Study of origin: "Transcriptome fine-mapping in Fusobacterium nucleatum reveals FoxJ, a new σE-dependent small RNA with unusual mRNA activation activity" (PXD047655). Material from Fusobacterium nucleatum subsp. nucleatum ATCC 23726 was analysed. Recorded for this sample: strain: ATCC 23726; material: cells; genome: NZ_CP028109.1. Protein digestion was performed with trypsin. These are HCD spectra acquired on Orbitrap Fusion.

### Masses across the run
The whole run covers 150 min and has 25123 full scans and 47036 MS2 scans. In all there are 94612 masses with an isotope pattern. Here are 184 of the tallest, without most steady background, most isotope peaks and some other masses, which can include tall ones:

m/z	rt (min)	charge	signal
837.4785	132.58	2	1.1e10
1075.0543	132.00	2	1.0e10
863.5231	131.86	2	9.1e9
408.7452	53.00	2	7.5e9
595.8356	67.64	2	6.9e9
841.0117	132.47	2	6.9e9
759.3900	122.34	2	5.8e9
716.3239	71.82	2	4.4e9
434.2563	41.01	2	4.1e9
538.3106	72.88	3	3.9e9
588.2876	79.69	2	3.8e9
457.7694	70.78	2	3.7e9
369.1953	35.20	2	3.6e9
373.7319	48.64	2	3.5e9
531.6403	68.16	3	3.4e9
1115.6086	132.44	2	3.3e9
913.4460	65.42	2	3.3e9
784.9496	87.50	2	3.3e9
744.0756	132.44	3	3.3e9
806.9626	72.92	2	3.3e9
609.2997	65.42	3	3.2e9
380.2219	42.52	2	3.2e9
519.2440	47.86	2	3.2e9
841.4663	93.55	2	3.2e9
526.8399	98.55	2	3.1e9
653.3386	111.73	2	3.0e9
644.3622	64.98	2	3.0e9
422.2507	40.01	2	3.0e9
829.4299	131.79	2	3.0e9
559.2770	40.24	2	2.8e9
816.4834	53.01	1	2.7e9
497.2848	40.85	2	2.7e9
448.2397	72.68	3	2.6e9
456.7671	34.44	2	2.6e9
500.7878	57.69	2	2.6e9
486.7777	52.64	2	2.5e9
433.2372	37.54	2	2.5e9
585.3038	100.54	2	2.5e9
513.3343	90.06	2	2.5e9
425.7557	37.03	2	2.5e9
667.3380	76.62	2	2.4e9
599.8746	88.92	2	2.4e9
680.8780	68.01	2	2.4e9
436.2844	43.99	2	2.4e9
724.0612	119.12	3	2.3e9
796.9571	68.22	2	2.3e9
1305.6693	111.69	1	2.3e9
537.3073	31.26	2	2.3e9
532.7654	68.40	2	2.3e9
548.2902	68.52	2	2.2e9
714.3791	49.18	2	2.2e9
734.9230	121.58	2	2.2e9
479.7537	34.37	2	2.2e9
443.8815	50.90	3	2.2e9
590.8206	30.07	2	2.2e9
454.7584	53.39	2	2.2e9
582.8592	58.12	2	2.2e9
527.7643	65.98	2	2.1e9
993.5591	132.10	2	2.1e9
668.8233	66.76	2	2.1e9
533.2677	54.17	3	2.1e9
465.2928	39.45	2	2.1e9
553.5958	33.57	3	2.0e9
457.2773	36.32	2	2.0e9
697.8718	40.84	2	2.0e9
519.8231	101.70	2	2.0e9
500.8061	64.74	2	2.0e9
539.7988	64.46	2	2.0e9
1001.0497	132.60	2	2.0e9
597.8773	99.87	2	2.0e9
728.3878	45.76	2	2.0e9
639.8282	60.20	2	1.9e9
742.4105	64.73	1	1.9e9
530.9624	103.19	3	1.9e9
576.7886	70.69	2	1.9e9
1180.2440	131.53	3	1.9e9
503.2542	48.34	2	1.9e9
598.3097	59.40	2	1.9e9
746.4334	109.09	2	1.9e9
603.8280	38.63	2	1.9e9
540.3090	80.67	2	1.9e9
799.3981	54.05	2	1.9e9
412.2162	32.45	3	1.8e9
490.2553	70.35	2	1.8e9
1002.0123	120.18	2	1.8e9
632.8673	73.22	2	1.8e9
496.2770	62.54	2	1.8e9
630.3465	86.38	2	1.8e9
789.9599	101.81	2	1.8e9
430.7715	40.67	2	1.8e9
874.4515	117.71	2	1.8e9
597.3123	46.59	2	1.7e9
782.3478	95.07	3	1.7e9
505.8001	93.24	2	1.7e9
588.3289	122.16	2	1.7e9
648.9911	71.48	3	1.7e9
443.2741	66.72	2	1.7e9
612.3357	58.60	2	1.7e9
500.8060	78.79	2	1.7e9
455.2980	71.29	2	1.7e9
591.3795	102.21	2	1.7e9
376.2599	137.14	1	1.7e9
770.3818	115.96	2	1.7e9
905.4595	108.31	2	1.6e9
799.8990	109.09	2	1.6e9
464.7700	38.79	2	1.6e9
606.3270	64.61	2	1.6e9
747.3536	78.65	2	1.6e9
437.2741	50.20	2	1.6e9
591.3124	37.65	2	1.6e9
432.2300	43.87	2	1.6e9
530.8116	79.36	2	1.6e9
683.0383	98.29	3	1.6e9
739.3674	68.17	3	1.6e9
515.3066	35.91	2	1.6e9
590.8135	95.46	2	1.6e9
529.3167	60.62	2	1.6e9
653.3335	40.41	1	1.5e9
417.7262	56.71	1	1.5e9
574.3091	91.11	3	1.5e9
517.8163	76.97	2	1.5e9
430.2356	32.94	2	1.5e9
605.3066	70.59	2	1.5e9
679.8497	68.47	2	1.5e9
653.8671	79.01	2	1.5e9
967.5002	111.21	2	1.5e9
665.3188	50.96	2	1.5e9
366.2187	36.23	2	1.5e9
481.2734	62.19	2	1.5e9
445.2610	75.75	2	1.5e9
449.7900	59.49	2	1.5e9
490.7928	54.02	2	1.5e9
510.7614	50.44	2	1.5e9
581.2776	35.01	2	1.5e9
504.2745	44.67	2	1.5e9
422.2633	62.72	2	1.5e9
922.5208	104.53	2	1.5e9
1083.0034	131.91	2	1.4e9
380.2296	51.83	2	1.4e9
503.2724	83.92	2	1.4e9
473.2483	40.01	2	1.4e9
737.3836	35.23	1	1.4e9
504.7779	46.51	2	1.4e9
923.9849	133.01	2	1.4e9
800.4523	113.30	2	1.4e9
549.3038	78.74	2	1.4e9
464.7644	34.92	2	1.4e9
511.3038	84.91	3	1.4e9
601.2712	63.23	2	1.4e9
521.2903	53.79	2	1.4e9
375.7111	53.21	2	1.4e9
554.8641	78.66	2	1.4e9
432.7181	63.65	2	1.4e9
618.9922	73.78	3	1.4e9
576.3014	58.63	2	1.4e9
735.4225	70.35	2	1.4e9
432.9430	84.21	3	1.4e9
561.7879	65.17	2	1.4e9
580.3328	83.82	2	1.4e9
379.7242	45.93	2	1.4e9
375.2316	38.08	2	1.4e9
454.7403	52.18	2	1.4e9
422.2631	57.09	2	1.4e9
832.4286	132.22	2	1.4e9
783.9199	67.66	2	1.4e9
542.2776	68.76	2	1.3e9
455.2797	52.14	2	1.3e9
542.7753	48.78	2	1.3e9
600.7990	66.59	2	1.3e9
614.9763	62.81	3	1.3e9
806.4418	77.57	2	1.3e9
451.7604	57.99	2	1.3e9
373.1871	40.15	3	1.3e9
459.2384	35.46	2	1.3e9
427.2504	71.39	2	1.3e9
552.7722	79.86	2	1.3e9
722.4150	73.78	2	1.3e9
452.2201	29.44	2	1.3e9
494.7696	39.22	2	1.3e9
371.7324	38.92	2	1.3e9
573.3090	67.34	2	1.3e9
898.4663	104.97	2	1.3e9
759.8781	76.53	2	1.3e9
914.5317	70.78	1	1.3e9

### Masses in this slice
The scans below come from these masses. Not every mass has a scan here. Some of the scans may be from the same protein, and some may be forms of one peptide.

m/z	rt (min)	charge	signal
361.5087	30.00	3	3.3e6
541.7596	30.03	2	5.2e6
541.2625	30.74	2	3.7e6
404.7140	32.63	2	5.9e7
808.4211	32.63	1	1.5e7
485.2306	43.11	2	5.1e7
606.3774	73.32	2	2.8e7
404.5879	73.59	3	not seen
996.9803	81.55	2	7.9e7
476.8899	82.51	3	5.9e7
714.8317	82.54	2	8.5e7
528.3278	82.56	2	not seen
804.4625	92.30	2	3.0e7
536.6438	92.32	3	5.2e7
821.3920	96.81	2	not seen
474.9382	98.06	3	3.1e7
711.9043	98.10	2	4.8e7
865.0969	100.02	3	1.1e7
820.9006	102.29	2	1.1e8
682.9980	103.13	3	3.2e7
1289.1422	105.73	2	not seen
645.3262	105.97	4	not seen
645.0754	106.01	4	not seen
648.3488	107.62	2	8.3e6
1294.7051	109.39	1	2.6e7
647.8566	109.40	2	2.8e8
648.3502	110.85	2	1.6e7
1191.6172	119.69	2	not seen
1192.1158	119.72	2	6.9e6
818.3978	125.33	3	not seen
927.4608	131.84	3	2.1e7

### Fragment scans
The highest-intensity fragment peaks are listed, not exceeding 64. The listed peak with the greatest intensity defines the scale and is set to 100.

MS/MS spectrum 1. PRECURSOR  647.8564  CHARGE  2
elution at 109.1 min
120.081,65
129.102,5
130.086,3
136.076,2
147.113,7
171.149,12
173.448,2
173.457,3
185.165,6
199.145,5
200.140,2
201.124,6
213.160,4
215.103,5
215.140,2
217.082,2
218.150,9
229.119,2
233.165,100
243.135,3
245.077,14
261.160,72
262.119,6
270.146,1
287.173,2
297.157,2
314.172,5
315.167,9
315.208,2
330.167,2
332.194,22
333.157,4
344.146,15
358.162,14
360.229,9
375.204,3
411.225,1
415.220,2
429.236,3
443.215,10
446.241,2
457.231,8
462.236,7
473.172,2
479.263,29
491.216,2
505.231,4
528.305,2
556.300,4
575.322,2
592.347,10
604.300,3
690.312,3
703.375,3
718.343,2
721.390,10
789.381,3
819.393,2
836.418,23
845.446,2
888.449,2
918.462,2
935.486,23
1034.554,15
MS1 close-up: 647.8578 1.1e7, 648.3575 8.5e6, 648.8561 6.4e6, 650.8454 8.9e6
ID: FLVVDEIFNAK (prob. 0.99)
Labelled peaks: Imm-F at 120.081, y1-H2O at 129.102, y1-NH3 at 130.086, y1 at 147.113, internal VV-CO at 171.149, internal LV-CO at 185.165, internal VV at 199.145, y2-H2O at 200.140, y2-NH3 at 201.124, internal LV at 213.160, internal VD at 215.103, internal EI-CO at 215.140, internal DE-CO at 217.082, y2 at 218.150, a2 at 233.165, internal EI at 243.135, internal DE at 245.077, b2 at 261.160, internal FN at 262.119, internal VVD at 314.172, y3-NH3 at 315.167, y3 at 332.194, internal FNA at 333.157, internal VDE at 344.146, internal DEI at 358.162, b3 at 360.229, internal IFN at 375.204, internal VVDE at 443.215, internal IFNA at 446.241, internal VDEI at 457.231, y4-NH3 at 462.236, y4 at 479.263, internal DEIF at 505.231, y5-NH3 at 575.322, y5 at 592.347, b6 at 703.375, y6 at 721.390, y7-NH3 at 819.393, y7 at 836.418, y8-NH3 at 918.462, y8 at 935.486, y9 at 1034.554

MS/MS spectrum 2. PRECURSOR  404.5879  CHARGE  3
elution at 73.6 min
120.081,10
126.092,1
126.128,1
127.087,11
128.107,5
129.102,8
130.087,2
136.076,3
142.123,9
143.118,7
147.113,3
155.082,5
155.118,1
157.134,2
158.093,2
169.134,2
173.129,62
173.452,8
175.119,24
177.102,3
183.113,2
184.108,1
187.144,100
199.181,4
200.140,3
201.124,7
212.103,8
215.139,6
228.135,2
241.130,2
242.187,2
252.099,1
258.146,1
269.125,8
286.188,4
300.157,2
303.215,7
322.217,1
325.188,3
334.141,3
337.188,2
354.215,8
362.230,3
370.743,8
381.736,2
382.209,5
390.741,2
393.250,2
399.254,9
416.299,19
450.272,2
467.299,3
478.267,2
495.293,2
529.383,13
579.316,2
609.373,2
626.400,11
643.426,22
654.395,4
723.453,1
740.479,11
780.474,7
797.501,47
ID: TISIGPNILKR (prob. 0.99)
Labelled peaks: internal GP-CO at 127.087, internal GP at 155.082, y1-NH3 at 158.093, internal IS-CO at 173.129, y1 at 175.119, internal IS-H2O at 183.113, internal PN-CO at 184.108, a2 at 187.144, y3-NH3++ at 200.140, internal IS at 201.124, internal PN at 212.103, b2 at 215.139, internal NI at 228.135, internal LK at 242.187, internal SIG at 258.146, internal GPN at 269.125, y2-NH3 at 286.188, y2 at 303.215, y5++ at 322.217, internal PNI at 325.188, y6-NH3++ at 362.230, y6++ at 370.743, internal IGPN at 382.209, y7-NH3++ at 390.741, y7++ at 399.254, y3 at 416.299, y4 at 529.383, y5-NH3 at 626.400, y5 at 643.426, y6-NH3 at 723.453, y6 at 740.479, y7-NH3 at 780.474, y7 at 797.501

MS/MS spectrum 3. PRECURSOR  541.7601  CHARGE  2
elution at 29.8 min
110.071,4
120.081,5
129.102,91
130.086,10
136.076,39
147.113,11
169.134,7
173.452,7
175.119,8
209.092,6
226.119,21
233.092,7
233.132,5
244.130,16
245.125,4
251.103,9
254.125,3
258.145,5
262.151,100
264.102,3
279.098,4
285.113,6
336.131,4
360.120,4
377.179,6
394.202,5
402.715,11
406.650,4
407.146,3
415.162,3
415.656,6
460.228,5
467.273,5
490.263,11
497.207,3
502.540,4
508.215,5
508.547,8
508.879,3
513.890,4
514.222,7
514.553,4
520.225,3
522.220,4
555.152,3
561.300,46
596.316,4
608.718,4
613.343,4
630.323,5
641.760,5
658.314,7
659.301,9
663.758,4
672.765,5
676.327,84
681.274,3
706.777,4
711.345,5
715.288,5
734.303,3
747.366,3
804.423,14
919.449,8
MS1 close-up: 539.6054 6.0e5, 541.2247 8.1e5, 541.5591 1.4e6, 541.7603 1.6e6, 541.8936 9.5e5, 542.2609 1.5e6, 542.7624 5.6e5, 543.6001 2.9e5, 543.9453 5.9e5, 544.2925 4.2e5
ID: YDKN[+0.9840]ALDSR (prob. 0.99)
Labelled peaks: Imm-Y at 136.076, y1 at 175.119, internal DK at 244.130, y2-NH3 at 245.125, a2 at 251.103, y2 at 262.151, b2 at 279.098, y3 at 377.179, y7-NH3++ at 394.202, y7++ at 402.715, y8++ at 460.228, y4 at 490.263, b4 at 522.220, y5 at 561.300, y6-H2O at 658.314, y6-NH3 at 659.301, y6 at 676.327, y7 at 804.423, y8 at 919.449

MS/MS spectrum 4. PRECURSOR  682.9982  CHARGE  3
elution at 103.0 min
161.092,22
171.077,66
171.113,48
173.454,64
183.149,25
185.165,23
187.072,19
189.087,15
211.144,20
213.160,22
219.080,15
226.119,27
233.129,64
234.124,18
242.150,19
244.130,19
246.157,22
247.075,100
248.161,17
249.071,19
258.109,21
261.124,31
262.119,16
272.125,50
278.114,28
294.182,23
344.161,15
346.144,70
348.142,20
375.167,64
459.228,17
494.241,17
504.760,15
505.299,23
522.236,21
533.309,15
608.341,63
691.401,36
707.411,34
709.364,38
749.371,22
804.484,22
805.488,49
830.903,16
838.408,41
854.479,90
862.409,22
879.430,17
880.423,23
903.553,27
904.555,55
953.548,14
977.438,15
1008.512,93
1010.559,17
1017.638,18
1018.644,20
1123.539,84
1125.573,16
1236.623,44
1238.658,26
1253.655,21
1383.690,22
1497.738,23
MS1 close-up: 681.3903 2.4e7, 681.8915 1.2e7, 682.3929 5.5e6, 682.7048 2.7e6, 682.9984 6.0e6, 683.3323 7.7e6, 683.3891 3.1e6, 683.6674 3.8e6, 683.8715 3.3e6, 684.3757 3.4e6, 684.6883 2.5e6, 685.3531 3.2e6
ID: STTPYNFLDGLEQRYDK (prob. 0.99)
Labelled peaks: a2 at 161.092, b2-H2O at 171.077, b2 at 189.087, y2-H2O at 244.130, b3-H2O at 272.125, internal PYN at 375.167, y8++ at 504.760, internal PYNF at 522.236, y5 at 709.364, y12++ at 749.371, y13++ at 830.903, y6 at 838.408, y14++ at 879.430, y8 at 1008.512, y9 at 1123.539, y10 at 1236.623, y11 at 1383.690, y12 at 1497.738

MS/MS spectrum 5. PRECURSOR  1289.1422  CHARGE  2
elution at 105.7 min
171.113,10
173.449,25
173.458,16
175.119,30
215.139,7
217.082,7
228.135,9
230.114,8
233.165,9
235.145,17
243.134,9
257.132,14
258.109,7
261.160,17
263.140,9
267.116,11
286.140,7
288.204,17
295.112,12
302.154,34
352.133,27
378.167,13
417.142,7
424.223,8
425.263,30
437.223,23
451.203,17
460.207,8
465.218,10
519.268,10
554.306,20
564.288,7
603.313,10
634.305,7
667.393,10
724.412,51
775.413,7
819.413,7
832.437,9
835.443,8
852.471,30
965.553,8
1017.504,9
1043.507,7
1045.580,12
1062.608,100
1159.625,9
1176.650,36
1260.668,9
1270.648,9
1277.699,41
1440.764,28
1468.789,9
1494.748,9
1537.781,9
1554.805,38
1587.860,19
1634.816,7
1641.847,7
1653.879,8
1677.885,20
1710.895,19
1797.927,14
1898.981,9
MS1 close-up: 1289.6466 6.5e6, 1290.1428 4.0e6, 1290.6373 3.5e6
ID: IGMYVDTSGVNYTNPIQGLEHLR (prob. 0.99)
Labelled peaks: b2 at 171.113, y1 at 175.119, internal LE-CO at 215.139, internal DT at 217.082, internal YV-CO at 235.145, internal LE at 243.134, internal YV at 263.140, internal MY-CO at 267.116, y2 at 288.204, internal MY at 295.112, b3 at 302.154, internal GMY at 352.133, internal YVD at 378.167, y3 at 425.263, a4 at 437.223, internal GMYV at 451.203, b4 at 465.218, y4 at 554.306, b5 at 564.288, y5 at 667.393, y6 at 724.412, y7-NH3 at 835.443, y7 at 852.471, y8 at 965.553, y9-NH3 at 1045.580, y9 at 1062.608, y10-NH3 at 1159.625, y10 at 1176.650, y11-NH3 at 1260.668, y11 at 1277.699, y12 at 1440.764, y13-NH3 at 1537.781, y13 at 1554.805, y14 at 1653.879, y15 at 1710.895, y16 at 1797.927, y17 at 1898.981

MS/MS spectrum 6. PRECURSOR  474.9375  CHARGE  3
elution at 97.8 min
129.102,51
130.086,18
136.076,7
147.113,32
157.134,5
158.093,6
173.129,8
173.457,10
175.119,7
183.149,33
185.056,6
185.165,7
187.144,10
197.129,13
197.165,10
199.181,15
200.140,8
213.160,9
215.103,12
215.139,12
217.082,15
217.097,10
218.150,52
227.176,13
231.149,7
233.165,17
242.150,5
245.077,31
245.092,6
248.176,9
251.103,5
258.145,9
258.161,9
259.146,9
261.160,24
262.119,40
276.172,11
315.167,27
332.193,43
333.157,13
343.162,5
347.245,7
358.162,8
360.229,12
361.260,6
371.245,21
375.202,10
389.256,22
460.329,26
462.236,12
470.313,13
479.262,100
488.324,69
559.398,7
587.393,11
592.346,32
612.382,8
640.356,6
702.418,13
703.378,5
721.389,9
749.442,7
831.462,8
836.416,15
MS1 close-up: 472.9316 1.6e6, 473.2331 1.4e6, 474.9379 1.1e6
Against scan 1, this peptide measures about 128.09 Da heavier. Shared peaks include that scan's y1, y2, y3, y4, y5, y6 and y7. Shifted by that mass: that scan's b2 to 389.256 (b3 here), b3 to 488.324 (b4 here), b6 to 831.462 (b7 here).
ID: KFLVVDEIFNAK (prob. 0.99)
Labelled peaks: y1-H2O at 129.102, y1-NH3 at 130.086, y1 at 147.113, internal LV-CO at 185.165, y2-H2O at 200.140, internal LV at 213.160, internal VD at 215.103, internal DE-CO at 217.082, y2 at 218.150, internal FL-CO at 233.165, internal DE at 245.077, a2 at 248.176, b2-H2O at 258.161, b2-NH3 at 259.146, internal FL at 261.160, internal FN at 262.119, b2 at 276.172, y3-NH3 at 315.167, y3 at 332.193, internal FNA at 333.157, internal DEI at 358.162, internal FLV at 360.229, a3 at 361.260, b3-H2O at 371.245, internal IFN at 375.202, b3 at 389.256, a4 at 460.329, y4-NH3 at 462.236, b4-H2O at 470.313, y4 at 479.262, b4 at 488.324, a5 at 559.398, b5 at 587.393, y5 at 592.346, b6 at 702.418, y6-H2O at 703.378, y6 at 721.389, b7 at 831.462, y7 at 836.416

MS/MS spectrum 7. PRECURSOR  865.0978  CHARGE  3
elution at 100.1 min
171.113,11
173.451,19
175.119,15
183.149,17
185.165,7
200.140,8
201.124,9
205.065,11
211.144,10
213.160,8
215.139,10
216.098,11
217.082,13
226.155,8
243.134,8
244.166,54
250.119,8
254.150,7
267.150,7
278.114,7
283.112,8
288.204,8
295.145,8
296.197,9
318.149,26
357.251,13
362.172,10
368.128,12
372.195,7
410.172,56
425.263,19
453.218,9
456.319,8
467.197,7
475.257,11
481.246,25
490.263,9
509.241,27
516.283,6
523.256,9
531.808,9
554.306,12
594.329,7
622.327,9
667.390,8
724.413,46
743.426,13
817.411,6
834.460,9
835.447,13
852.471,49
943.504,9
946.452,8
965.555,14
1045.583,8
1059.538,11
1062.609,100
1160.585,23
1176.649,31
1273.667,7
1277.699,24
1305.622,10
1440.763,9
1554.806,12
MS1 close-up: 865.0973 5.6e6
Compared with scan 5, the neutral mass is about 16.00 Da heavier. The peaks in common include scan 5's y6, y7, y8, y9, y10, y11, y12 and y13. Moved by the same mass: that scan's b3 to 318.149.
ID: IGM[+15.9949]YVDTSGVNYTNPIQGLEHLR (prob. 0.99)
Labelled peaks: b2 at 171.113, y1 at 175.119, internal PI-CO at 183.149, internal GM[+15.9949] at 205.065, internal PI at 211.144, internal TN at 216.098, internal DT at 217.082, internal NY-CO at 250.119, b3-CH4SO at 254.150, internal NY at 278.114, y2 at 288.204, b3 at 318.149, internal GM[+15.9949]Y at 368.128, internal M[+15.9949]YV at 410.172, y3 at 425.263, internal GM[+15.9949]YV at 467.197, b5-CH4SO at 516.283, y9++ at 531.808, y4 at 554.306, y5 at 667.390, y6 at 724.413, y7-H2O at 834.460, y7-NH3 at 835.447, y7 at 852.471, y8 at 965.555, y9-NH3 at 1045.583, y9 at 1062.609, y10 at 1176.649, y11 at 1277.699, y12 at 1440.763, y13 at 1554.806
Likely also present: EISQITLEDLDIEGR (2+, m/z 865.94): b2 at 243.134, y7 at 817.411, y8 at 946.452, y9 at 1059.538, y10 at 1160.585, y11 at 1273.667

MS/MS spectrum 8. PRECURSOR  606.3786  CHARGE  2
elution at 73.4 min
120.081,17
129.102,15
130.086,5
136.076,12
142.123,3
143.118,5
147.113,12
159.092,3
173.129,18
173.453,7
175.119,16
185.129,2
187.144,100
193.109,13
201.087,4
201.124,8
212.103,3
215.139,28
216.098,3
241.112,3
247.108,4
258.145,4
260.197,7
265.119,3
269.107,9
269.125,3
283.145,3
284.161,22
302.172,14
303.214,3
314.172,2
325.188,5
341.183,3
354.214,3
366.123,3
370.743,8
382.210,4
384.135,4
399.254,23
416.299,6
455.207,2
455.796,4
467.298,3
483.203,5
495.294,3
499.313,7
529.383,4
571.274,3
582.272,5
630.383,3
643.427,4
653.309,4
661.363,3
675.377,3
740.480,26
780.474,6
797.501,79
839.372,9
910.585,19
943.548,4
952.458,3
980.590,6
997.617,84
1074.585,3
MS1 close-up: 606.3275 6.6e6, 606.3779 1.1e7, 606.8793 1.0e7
Same neutral mass as scan 2, at another charge and at about the same time. Recurring here: scan 2's y2, y3, y4, y5, y6, y6++, y7 and y7++.
ID: TISIGPNILKR (prob. 0.99)
Labelled peaks: internal IS-CO at 173.129, y1 at 175.119, a2 at 187.144, internal IS at 201.124, internal PN at 212.103, b2 at 215.139, internal SIG at 258.145, internal GPN at 269.125, b3-H2O at 284.161, b3 at 302.172, y2 at 303.214, internal PNI at 325.188, y6++ at 370.743, internal IGPN at 382.210, y7++ at 399.254, y3 at 416.299, y8++ at 455.796, y9++ at 499.313, y4 at 529.383, y5 at 643.427, y6 at 740.480, y7-NH3 at 780.474, y7 at 797.501, y8 at 910.585, y9-NH3 at 980.590, y9 at 997.617

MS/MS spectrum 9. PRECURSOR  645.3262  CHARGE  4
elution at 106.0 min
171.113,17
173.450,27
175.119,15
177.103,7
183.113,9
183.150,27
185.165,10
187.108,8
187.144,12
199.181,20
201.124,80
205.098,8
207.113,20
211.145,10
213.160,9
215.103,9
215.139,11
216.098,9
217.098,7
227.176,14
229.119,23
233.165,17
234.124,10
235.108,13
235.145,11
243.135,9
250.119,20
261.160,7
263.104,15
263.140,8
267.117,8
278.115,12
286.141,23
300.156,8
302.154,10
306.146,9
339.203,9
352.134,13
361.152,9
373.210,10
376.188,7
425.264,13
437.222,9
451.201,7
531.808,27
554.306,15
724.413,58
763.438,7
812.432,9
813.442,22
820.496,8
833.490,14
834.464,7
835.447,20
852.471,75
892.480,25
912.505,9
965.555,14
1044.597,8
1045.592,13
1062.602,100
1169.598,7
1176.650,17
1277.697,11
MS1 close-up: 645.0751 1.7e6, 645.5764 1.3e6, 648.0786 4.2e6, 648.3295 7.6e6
ID: IGMYVDTSGVNYTNPIQGLEHLR as its M+1 isotope (prob. 0.98)
Labelled peaks: b2 at 171.113, y1 at 175.119, internal GLE at 300.156, b3 at 302.154, internal PIQ at 339.203, internal GMY at 352.134, y3 at 425.264, internal GMYV at 451.201, y9++ at 531.808, y4 at 554.306, y6 at 724.413, y7-H2O at 834.464, y7-NH3 at 835.447, y7 at 852.471, y8 at 965.555, y9-H2O at 1044.597, y9-H2O isotope at 1045.592, y9 at 1062.602, y10 at 1176.650, y11 at 1277.697

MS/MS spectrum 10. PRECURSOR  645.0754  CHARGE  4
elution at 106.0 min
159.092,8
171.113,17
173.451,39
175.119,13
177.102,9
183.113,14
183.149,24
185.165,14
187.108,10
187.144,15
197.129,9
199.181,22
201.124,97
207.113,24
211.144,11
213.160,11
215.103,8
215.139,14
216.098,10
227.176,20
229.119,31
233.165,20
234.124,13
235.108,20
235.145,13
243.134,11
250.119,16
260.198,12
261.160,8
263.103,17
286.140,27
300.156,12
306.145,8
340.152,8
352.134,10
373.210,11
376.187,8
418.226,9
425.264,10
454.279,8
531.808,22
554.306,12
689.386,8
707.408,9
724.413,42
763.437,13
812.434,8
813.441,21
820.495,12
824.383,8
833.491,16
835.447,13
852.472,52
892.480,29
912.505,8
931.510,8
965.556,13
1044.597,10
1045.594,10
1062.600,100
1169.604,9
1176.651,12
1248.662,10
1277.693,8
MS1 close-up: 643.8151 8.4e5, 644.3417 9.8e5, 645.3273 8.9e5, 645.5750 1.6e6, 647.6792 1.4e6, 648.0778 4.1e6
The same neutral mass as scan 5, in a different charge state and at about the same time. Recurring here: that scan's y3, y4, y6, y7, y8, y9, y10 and y11.
ID: IGMYVDTSGVNYTNPIQGLEHLR (prob. 0.90)
Labelled peaks: b2 at 171.113, y1 at 175.119, internal GLE at 300.156, internal GMY at 352.134, y7-NH3++ at 418.226, y3 at 425.264, y9++ at 531.808, y4 at 554.306, y6 at 724.413, y7-NH3 at 835.447, y7 at 852.472, y8 at 965.556, y9-H2O at 1044.597, y9-H2O isotope at 1045.594, y9 at 1062.600, y10 at 1176.651, y11 at 1277.693

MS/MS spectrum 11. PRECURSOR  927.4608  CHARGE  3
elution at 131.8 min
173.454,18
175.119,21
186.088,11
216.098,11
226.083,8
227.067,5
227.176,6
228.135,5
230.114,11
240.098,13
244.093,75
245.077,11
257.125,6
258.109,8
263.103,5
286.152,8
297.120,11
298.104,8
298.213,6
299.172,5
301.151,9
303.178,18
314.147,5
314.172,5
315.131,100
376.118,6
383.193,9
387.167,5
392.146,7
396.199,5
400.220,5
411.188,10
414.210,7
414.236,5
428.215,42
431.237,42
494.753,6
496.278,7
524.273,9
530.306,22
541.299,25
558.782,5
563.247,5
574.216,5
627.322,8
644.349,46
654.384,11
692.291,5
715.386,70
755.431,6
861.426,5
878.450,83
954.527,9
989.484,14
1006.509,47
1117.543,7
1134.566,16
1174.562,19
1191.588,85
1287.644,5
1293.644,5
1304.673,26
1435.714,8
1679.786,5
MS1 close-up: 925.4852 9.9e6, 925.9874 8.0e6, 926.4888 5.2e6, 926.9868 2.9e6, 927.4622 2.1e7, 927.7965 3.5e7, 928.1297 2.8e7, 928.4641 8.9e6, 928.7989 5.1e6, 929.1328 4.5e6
ID: NEAILLTQAFDEMLGQQYANVQQR (prob. 0.99)
Labelled peaks: y1 at 175.119, internal GQ at 186.088, a2 at 216.098, b2-H2O at 226.083, b2-NH3 at 227.067, internal IL at 227.176, internal VQ at 228.135, internal TQ at 230.114, b2 at 244.093, internal DE at 245.077, internal QQ at 257.125, internal FD at 263.103, y2-NH3 at 286.152, b3-H2O at 297.120, b3-NH3 at 298.104, internal AIL at 298.213, internal LGQ at 299.172, internal TQA at 301.151, y2 at 303.178, internal GQQ at 314.147, internal EAI at 314.172, b3 at 315.131, internal DEM at 376.118, internal FDE at 392.146, a4 at 400.220, b4-NH3 at 411.188, y3-NH3 at 414.210, internal LTQA at 414.236, b4 at 428.215, y3 at 431.237, b5-NH3 at 524.273, y4 at 530.306, b5 at 541.299, y5-NH3 at 627.322, y5 at 644.349, b6 at 654.384, y6 at 715.386, b7 at 755.431, y7-NH3 at 861.426, y7 at 878.450, b9 at 954.527, y8-NH3 at 989.484, y8 at 1006.509, y9-NH3 at 1117.543, y9 at 1134.566, y10-NH3 at 1174.562, y10 at 1191.588, y11-NH3 at 1287.644, y11 at 1304.673, y12 at 1435.714, y14 at 1679.786

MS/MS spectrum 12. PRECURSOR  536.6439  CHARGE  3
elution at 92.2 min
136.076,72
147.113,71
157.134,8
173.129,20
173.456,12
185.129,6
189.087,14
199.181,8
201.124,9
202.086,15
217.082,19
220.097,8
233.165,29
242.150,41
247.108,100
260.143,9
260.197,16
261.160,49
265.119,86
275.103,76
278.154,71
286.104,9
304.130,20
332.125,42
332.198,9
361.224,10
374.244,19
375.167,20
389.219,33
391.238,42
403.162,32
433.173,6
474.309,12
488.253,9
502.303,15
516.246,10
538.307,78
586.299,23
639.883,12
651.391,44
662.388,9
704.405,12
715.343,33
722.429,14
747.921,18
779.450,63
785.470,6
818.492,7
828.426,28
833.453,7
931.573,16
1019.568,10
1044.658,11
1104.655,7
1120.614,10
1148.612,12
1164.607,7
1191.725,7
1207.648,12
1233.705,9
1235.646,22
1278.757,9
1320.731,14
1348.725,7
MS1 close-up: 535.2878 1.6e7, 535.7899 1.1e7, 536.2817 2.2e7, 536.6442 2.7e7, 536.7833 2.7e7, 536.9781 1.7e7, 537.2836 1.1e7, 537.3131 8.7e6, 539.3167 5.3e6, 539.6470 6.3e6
ID: LSESFILRPYAALK (prob. 0.99)
Labelled peaks: Imm-Y at 136.076, y1 at 147.113, a2 at 173.129, b2 at 201.124, y2 at 260.197, y11++ at 639.883, y6 at 662.388, y12++ at 704.405, y13++ at 747.921, y7 at 818.492, y8 at 931.573, y9 at 1044.658, y10 at 1191.725, y11 at 1278.757, a12 at 1320.731, b12 at 1348.725
Likely also present: EYGAIFLMK (2+, m/z 536.28): y2 at 278.154, y3 at 391.238, y4 at 538.307, y5 at 651.391, y6 at 722.429, y7 at 779.450

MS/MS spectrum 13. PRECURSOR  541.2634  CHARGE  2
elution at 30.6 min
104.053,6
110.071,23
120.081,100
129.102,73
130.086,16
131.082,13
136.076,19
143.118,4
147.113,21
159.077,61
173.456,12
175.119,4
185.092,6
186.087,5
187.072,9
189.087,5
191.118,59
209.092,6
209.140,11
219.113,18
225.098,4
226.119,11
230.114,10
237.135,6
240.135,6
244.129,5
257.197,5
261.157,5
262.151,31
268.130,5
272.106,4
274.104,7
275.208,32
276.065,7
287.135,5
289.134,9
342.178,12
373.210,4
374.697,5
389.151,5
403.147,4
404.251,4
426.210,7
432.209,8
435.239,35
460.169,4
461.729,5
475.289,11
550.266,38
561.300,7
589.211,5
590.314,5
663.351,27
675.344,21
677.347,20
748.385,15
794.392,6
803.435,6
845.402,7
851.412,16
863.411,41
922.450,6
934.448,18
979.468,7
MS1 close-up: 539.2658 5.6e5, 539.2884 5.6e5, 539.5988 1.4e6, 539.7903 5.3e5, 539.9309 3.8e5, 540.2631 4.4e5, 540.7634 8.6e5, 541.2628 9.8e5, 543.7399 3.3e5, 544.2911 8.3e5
ID: TGAGMLDC[+57.0215]KK as its M+1 isotope (prob. 0.90)
Labelled peaks: Imm-M at 104.053, y1-H2O at 129.102, y1-NH3 at 130.086, a2 at 131.082, y1 at 147.113, b2 at 159.077, internal GAG at 186.087, b3 at 230.114, y2-H2O at 257.197, y2 at 275.208, b4 at 287.135, internal LDC[+57.0215] at 389.151, y7++ at 426.210, y3 at 435.239, y8++ at 461.729, y4 at 550.266, y5 at 663.351, y6 at 794.392, y7 at 851.412, y8 at 922.450, y9 at 979.468

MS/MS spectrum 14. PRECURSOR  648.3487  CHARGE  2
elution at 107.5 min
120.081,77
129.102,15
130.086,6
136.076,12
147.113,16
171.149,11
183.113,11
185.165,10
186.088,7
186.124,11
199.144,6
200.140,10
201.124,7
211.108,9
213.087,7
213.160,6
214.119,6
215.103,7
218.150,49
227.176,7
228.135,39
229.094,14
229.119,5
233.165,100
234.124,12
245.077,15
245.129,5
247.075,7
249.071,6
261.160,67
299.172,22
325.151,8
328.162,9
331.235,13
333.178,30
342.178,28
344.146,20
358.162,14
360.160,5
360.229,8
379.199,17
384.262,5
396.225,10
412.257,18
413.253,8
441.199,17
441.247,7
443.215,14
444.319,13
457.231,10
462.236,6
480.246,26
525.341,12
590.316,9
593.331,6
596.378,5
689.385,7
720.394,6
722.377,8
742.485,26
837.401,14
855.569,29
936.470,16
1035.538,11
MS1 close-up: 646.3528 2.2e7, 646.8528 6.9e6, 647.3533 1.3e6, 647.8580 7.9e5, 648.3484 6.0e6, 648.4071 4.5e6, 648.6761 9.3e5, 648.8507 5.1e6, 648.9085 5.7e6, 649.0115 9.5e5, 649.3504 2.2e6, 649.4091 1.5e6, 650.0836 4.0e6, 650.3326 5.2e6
Relative to scan 1, the neutral mass is about 0.98 Da heavier. Recurring here: scan 1's b2, b3, y1 and y2. Shifted by that mass: that scan's y3 to 333.178, y4 to 480.246, y5 to 593.331, y6 to 722.377, y7 to 837.401.
ID: FLVVDEIFN[+0.9840]AK (prob. 0.99)
Labelled peaks: Imm-F at 120.081, y1-H2O at 129.102, y1-NH3 at 130.086, y1 at 147.113, internal VV-CO at 171.149, internal LV-CO at 185.165, internal VV at 199.144, y2-H2O at 200.140, y2-NH3 at 201.124, internal LV at 213.160, internal VD at 215.103, y2 at 218.150, a2 at 233.165, internal DE at 245.077, b2 at 261.160, y3 at 333.178, internal VDE at 344.146, internal DEI at 358.162, b3 at 360.229, internal VVDE at 443.215, internal VDEI at 457.231, y4-H2O at 462.236, y4 at 480.246, y5 at 593.331, y6 at 722.377, y7 at 837.401, y8 at 936.470, y9 at 1035.538

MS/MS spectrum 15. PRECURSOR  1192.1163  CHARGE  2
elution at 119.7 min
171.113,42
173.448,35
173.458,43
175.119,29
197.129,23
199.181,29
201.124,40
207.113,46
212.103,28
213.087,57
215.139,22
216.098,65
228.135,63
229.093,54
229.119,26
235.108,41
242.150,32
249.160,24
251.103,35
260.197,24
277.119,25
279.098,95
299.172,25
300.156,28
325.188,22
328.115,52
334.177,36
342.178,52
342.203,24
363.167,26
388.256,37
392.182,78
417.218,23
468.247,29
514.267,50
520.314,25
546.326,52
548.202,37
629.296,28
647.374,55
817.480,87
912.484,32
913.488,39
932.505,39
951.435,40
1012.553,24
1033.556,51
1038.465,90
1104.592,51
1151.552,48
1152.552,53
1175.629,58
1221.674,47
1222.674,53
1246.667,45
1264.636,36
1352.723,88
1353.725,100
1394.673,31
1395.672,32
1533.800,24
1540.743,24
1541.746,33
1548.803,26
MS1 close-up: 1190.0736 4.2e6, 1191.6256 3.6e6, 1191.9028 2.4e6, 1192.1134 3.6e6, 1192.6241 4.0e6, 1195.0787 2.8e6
ID: YDIISGSLTWAAATN[+0.9840]GLTGTGAIK as its M+1 isotope (prob. 0.85)
Labelled peaks: internal GTG at 216.098, internal GAI at 242.150, a2 at 251.103, y2 at 260.197, b2 at 279.098, internal DII at 342.203, y4 at 388.256, b3 at 392.182, y6 at 546.326, y7 at 647.374, y9 at 817.480, y10 at 932.505, y11 at 1033.556, y12 at 1104.592, y13 at 1175.629, y14 at 1246.667, y16 at 1533.800

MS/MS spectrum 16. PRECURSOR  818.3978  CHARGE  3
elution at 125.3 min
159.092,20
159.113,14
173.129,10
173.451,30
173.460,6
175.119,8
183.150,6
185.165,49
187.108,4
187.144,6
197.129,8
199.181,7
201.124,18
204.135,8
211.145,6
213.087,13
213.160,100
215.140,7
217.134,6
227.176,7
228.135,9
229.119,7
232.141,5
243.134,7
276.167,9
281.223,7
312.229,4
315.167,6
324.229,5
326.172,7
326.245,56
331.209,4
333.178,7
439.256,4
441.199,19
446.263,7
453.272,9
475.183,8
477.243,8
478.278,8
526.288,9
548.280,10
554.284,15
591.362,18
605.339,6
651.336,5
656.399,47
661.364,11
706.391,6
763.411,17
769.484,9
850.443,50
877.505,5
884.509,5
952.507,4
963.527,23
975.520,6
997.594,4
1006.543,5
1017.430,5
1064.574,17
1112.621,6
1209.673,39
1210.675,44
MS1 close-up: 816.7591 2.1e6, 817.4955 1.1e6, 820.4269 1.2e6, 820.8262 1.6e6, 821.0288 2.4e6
ID: SVPFDDNNSLNWTISGDIFVGR (prob. 0.99)
Labelled peaks: Imm-W at 159.092, a2 at 159.113, y1 at 175.119, b2 at 187.108, y2 at 232.141, internal NSL at 315.167, y3 at 331.209, internal PFDD at 475.183, y4 at 478.278, y5 at 591.362, y6 at 706.391, y7 at 763.411, y8 at 850.443, y9 at 963.527, y10 at 1064.574

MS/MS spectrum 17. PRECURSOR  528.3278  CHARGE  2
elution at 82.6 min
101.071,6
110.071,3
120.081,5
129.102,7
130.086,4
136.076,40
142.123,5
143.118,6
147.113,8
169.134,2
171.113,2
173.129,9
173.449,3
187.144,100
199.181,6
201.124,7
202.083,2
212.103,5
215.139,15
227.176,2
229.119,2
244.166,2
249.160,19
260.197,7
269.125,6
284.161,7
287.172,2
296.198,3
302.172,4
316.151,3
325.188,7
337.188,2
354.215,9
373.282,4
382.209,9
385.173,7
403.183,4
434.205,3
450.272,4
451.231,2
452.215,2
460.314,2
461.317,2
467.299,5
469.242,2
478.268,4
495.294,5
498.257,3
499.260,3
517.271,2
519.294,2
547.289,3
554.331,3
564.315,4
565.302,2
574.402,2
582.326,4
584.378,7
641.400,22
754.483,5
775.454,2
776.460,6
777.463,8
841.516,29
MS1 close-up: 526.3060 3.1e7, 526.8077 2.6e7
Compared with scan 2, this peptide measures about 156.10 Da lighter. The peaks in common include scan 2's b2. Shifted by that mass: scan 2's y2 to 147.113 (y1 here), y3 to 260.197 (y2 here), y4 to 373.282 (y3 here), y6 to 584.378 (y5 here), y7 to 641.400 (y6 here).
ID: TISIGPNILK (prob. 0.99)
Labelled peaks: y1-H2O at 129.102, y1-NH3 at 130.086, internal IG-CO at 143.118, y1 at 147.113, internal IG at 171.113, internal IS-CO at 173.129, a2 at 187.144, internal IL-CO at 199.181, internal IS at 201.124, internal PN at 212.103, b2 at 215.139, internal IL at 227.176, y2 at 260.197, internal GPN at 269.125, b3-H2O at 284.161, b3 at 302.172, internal PNI at 325.188, y3 at 373.282, internal IGPN at 382.209, y5 at 584.378, y6 at 641.400, y7 at 754.483, y8 at 841.516

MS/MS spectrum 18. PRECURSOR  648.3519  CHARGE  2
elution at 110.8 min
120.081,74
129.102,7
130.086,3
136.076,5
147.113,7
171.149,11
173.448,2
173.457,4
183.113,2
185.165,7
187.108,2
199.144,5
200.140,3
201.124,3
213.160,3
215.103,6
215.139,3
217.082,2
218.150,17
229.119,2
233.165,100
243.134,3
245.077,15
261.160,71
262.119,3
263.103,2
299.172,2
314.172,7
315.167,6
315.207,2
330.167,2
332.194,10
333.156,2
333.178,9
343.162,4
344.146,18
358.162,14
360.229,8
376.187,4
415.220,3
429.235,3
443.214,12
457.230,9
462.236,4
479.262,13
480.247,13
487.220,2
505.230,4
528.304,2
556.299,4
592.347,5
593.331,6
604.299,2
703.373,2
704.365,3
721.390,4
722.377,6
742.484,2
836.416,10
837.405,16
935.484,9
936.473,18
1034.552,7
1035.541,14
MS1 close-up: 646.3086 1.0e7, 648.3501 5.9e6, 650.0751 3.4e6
The same precursor as scan 14, but 3 min later. Shared peaks include scan 14's y2, y3, y4, y5, y6, y7, y8 and y9.
ID: FLVVDEIFN[+0.9840]AK (prob. 0.90)
Labelled peaks: Imm-F at 120.081, y1-H2O at 129.102, y1-NH3 at 130.086, y1 at 147.113, internal VV-CO at 171.149, internal LV-CO at 185.165, internal VD-CO at 187.108, internal VV at 199.144, y2-H2O at 200.140, y2-NH3 at 201.124, internal LV at 213.160, internal VD at 215.103, internal EI-CO at 215.139, internal DE-CO at 217.082, y2 at 218.150, a2 at 233.165, internal EI at 243.134, internal DE at 245.077, b2 at 261.160, internal FN[+0.9840] at 263.103, internal VVD at 314.172, y3-H2O at 315.167, y3 at 333.178, internal VDE at 344.146, internal DEI at 358.162, b3 at 360.229, internal IFN[+0.9840] at 376.187, internal VVDE at 443.214, internal VDEI at 457.230, y4-H2O at 462.236, y4 at 480.247, internal DEIF at 505.230, y5 at 593.331, b6 at 703.373, y6-H2O at 704.365, y6 at 722.377, y7 at 837.405, y8 at 936.473, y9 at 1035.541

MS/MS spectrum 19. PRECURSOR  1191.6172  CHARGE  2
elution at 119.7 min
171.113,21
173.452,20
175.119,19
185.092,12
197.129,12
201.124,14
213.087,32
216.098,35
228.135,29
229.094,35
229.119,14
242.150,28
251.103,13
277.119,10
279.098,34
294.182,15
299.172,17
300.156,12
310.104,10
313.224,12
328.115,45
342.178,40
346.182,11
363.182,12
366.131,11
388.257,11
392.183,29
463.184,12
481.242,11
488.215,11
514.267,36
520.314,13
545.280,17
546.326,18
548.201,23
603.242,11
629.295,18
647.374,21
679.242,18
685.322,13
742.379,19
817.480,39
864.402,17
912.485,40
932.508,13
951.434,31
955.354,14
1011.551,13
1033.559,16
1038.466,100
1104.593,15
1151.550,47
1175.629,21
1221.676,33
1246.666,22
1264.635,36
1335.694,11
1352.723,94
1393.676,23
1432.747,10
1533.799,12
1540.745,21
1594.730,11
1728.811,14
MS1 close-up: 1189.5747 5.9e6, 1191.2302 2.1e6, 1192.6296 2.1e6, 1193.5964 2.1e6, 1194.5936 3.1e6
ID: YDIISGSLTWAAATN[+0.9840]GLTGTGAIK (prob. 0.99)
Labelled peaks: a2 at 251.103, b2 at 279.098, y3-H2O at 313.224, y4 at 388.257, b3 at 392.183, y6 at 546.326, y7 at 647.374, y9 at 817.480, y10 at 932.508, y11 at 1033.559, y12 at 1104.593, y13 at 1175.629, y14 at 1246.666, y15 at 1432.747, y16 at 1533.799

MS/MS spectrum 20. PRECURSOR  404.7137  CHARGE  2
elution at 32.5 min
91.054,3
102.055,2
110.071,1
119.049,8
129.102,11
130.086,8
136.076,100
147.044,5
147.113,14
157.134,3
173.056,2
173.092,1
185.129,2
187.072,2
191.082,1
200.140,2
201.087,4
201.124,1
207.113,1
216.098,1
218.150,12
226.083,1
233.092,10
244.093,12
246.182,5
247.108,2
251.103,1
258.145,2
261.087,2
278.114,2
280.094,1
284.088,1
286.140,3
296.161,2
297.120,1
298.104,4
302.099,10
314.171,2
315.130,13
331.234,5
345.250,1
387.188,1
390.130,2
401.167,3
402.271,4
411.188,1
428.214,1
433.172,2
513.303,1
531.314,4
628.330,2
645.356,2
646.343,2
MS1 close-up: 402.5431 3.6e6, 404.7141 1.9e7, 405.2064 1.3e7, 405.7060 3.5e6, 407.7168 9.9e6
ID: YNEALAK (prob. 0.99)
Labelled peaks: Imm-E at 102.055, y1-H2O at 129.102, y1-NH3 at 130.086, Imm-Y at 136.076, y1 at 147.113, internal AL-CO at 157.134, internal EA-CO at 173.092, internal AL at 185.129, y2-H2O at 200.140, internal EA at 201.087, y2-NH3 at 201.124, internal NE-CO at 216.098, y2 at 218.150, internal NE-H2O at 226.083, internal NE at 244.093, b2-NH3 at 261.087, b2 at 278.114, internal EAL-H2O at 296.161, internal NEA-H2O at 297.120, internal EAL at 314.171, internal NEA at 315.130, y3 at 331.234, b3-NH3 at 390.130, y4 at 402.271, internal NEAL at 428.214, y5-H2O at 513.303, y5 at 531.314, y6-NH3 at 628.330, y6 at 645.356

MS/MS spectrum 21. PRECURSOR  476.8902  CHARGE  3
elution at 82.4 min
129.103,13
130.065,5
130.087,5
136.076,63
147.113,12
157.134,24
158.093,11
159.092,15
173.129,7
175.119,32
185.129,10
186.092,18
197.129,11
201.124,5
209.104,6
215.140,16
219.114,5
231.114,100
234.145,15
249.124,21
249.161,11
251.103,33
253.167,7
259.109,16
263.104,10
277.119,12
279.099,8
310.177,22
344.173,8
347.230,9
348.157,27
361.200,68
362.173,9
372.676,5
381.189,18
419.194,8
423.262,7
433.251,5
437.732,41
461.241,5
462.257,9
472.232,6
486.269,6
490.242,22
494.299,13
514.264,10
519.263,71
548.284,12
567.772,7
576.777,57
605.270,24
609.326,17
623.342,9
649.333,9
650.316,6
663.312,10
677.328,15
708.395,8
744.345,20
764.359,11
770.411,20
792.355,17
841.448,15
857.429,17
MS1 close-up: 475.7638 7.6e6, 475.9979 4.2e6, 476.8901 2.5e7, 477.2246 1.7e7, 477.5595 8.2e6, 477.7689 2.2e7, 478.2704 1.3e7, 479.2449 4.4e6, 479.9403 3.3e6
ID: EFDYLRDEWR (prob. 0.99)
Labelled peaks: Imm-Y at 136.076, y1-NH3 at 158.093, Imm-W at 159.092, y1 at 175.119, a2 at 249.124, internal DY-CO at 251.103, b2-H2O at 259.109, internal FD at 263.104, b2 at 277.119, internal DY at 279.099, y2-NH3 at 344.173, y2 at 361.200, y5-NH3++ at 372.676, y5++ at 381.189, y6++ at 437.732, y3-H2O at 472.232, y3 at 490.242, internal LRDE at 514.264, y7++ at 519.263, internal DYLR at 548.284, y8-H2O++ at 567.772, y8++ at 576.777, y4 at 605.270, y9++ at 650.316, y5-NH3 at 744.345, y6-NH3 at 857.429
Likely also present: LAFEALYK (2+, m/z 477.77): y1 at 147.113, b2 at 185.129, y2 at 310.177, y3 at 423.262, b4 at 461.241, y4 at 494.299, y5 at 623.342, y6 at 770.411, y7 at 841.448

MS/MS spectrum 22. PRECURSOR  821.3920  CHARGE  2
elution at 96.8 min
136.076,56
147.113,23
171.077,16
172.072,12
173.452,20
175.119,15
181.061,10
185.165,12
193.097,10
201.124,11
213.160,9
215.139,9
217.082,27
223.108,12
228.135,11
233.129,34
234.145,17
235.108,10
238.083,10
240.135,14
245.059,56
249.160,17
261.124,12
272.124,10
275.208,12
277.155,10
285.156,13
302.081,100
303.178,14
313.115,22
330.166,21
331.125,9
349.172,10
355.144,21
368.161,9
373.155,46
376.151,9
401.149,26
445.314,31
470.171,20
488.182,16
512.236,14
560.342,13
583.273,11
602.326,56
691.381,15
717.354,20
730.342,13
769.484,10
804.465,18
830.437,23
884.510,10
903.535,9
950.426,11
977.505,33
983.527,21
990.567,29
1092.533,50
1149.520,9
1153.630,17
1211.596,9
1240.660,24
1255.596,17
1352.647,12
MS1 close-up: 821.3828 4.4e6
ID: STTPYN[+0.9840]FLDGLEQR (prob. 0.99)
Labelled peaks: Imm-Y at 136.076, b2-H2O at 171.077, y1 at 175.119, b3-H2O at 272.124, y2 at 303.178, internal PYN[+0.9840] at 376.151, y5 at 602.326, y6 at 717.354, y7 at 830.437, y8 at 977.505, y9 at 1092.533, y10 at 1255.596, y11 at 1352.647

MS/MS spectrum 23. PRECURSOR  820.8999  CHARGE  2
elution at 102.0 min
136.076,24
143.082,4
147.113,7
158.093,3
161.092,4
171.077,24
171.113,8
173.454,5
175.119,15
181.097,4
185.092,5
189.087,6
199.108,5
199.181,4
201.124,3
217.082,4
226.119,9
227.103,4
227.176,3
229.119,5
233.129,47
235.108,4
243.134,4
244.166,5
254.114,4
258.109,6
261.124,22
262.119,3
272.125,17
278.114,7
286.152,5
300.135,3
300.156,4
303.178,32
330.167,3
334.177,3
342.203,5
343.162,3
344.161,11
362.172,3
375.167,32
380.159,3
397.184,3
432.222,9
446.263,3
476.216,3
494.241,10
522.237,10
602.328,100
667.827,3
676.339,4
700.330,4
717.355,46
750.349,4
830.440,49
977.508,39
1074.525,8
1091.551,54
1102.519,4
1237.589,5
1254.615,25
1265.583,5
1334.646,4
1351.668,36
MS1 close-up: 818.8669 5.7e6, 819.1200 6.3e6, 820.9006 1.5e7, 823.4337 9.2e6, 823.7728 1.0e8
Against scan 22, this peptide measures about 0.98 Da lighter. The peaks in common include scan 22's y1, y2, y5, y6, y7 and y8. Shifted by that mass: that scan's y9 to 1091.551, y10 to 1254.615, y11 to 1351.668.
ID: STTPYNFLDGLEQR (prob. 0.99)
Labelled peaks: Imm-Y at 136.076, y1-NH3 at 158.093, a2 at 161.092, b2-H2O at 171.077, internal GL at 171.113, y1 at 175.119, internal TP-H2O at 181.097, b2 at 189.087, internal TP at 199.108, internal LD-CO at 201.124, internal LD at 229.119, internal PY-CO at 233.129, internal LE at 243.134, internal EQ at 258.109, internal PY at 261.124, internal NF at 262.119, b3-H2O at 272.125, internal YN at 278.114, y2-NH3 at 286.152, internal TTP at 300.156, y2 at 303.178, internal TPY-H2O at 344.161, internal TPY at 362.172, internal PYN at 375.167, y3 at 432.222, internal TPYN at 476.216, internal PYNF at 522.237, y5 at 602.328, y11-NH3++ at 667.827, y11++ at 676.339, y6-NH3 at 700.330, y6 at 717.355, internal PYNFLD at 750.349, y7 at 830.440, y8 at 977.508, y9-NH3 at 1074.525, y9 at 1091.551, y10-NH3 at 1237.589, y10 at 1254.615, y11-NH3 at 1334.646, y11 at 1351.668

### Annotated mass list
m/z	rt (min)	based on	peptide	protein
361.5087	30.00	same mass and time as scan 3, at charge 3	YDKN[+0.9840]ALDSR	Autotransporter beta-domain protein (D5RD74)
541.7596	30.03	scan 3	YDKN[+0.9840]ALDSR	Autotransporter beta-domain protein (D5RD74)
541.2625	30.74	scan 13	TGAGMLDC[+57.0215]KK as its M+1 isotope	tsf
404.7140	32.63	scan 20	YNEALAK	Autotransporter beta-domain protein (D5RD74)
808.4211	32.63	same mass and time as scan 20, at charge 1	YNEALAK	Autotransporter beta-domain protein (D5RD74)
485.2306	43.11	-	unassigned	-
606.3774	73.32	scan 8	TISIGPNILKR	Autotransporter beta-domain protein (D5RD74)
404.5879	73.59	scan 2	TISIGPNILKR	Autotransporter beta-domain protein (D5RD74)
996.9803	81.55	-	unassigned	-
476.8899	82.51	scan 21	EFDYLRDEWR	Autotransporter beta-domain protein (D5RD74)
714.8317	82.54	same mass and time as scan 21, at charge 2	EFDYLRDEWR	Autotransporter beta-domain protein (D5RD74)
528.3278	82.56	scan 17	TISIGPNILK	Autotransporter beta-domain protein (D5RD74)
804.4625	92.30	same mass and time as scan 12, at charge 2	LSESFILRPYAALK	Autotransporter beta-domain protein (D5RD74)
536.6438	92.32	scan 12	LSESFILRPYAALK	Autotransporter beta-domain protein (D5RD74)
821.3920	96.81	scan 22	STTPYN[+0.9840]FLDGLEQR	Autotransporter beta-domain protein (D5RD74)
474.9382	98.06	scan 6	KFLVVDEIFNAK	Autotransporter beta-domain protein (D5RD74)
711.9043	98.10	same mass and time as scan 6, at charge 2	KFLVVDEIFNAK	Autotransporter beta-domain protein (D5RD74)
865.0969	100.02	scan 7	IGM[+15.9949]YVDTSGVNYTNPIQGLEHLR	Autotransporter beta-domain protein (D5RD74)
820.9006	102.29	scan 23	STTPYNFLDGLEQR	Autotransporter beta-domain protein (D5RD74)
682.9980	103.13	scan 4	STTPYNFLDGLEQRYDK	Autotransporter beta-domain protein (D5RD74)
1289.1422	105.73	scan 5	IGMYVDTSGVNYTNPIQGLEHLR	Autotransporter beta-domain protein (D5RD74)
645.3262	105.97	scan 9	IGMYVDTSGVNYTNPIQGLEHLR as its M+1 isotope	Autotransporter beta-domain protein (D5RD74)
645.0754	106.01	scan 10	IGMYVDTSGVNYTNPIQGLEHLR	Autotransporter beta-domain protein (D5RD74)
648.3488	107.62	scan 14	FLVVDEIFN[+0.9840]AK	Autotransporter beta-domain protein (D5RD74)
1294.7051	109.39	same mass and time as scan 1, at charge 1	FLVVDEIFNAK	Autotransporter beta-domain protein (D5RD74)
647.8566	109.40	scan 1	FLVVDEIFNAK	Autotransporter beta-domain protein (D5RD74)
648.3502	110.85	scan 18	FLVVDEIFN[+0.9840]AK	Autotransporter beta-domain protein (D5RD74)
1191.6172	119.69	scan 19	YDIISGSLTWAAATN[+0.9840]GLTGTGAIK	Autotransporter beta-domain protein (D5RD74)
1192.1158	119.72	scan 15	YDIISGSLTWAAATN[+0.9840]GLTGTGAIK as its M+1 isotope	Autotransporter beta-domain protein (D5RD74)
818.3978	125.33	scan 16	SVPFDDNNSLNWTISGDIFVGR	Autotransporter beta-domain protein (D5RD74)
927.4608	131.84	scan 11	NEAILLTQAFDEMLGQQYANVQQR	Autotransporter beta-domain protein (D5RD74)

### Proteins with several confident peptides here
- Scans 1, 2, 3, 4, 5, 6, 7, 8, 9, 10, 11, 12, 14, 15, 16, 17, 18, 19, 20, 21, 22 and 23: 14 peptides of Autotransporter beta-domain protein (HMPREF0397_1159, D5RD74). These scans cover residues 1868-1890, 1911-1928, 1934-1957, 1973-1995, 2009-2032, 2043-2052, 2135-2156, 2162-2173 and 2193-2206 of its 2336 residues.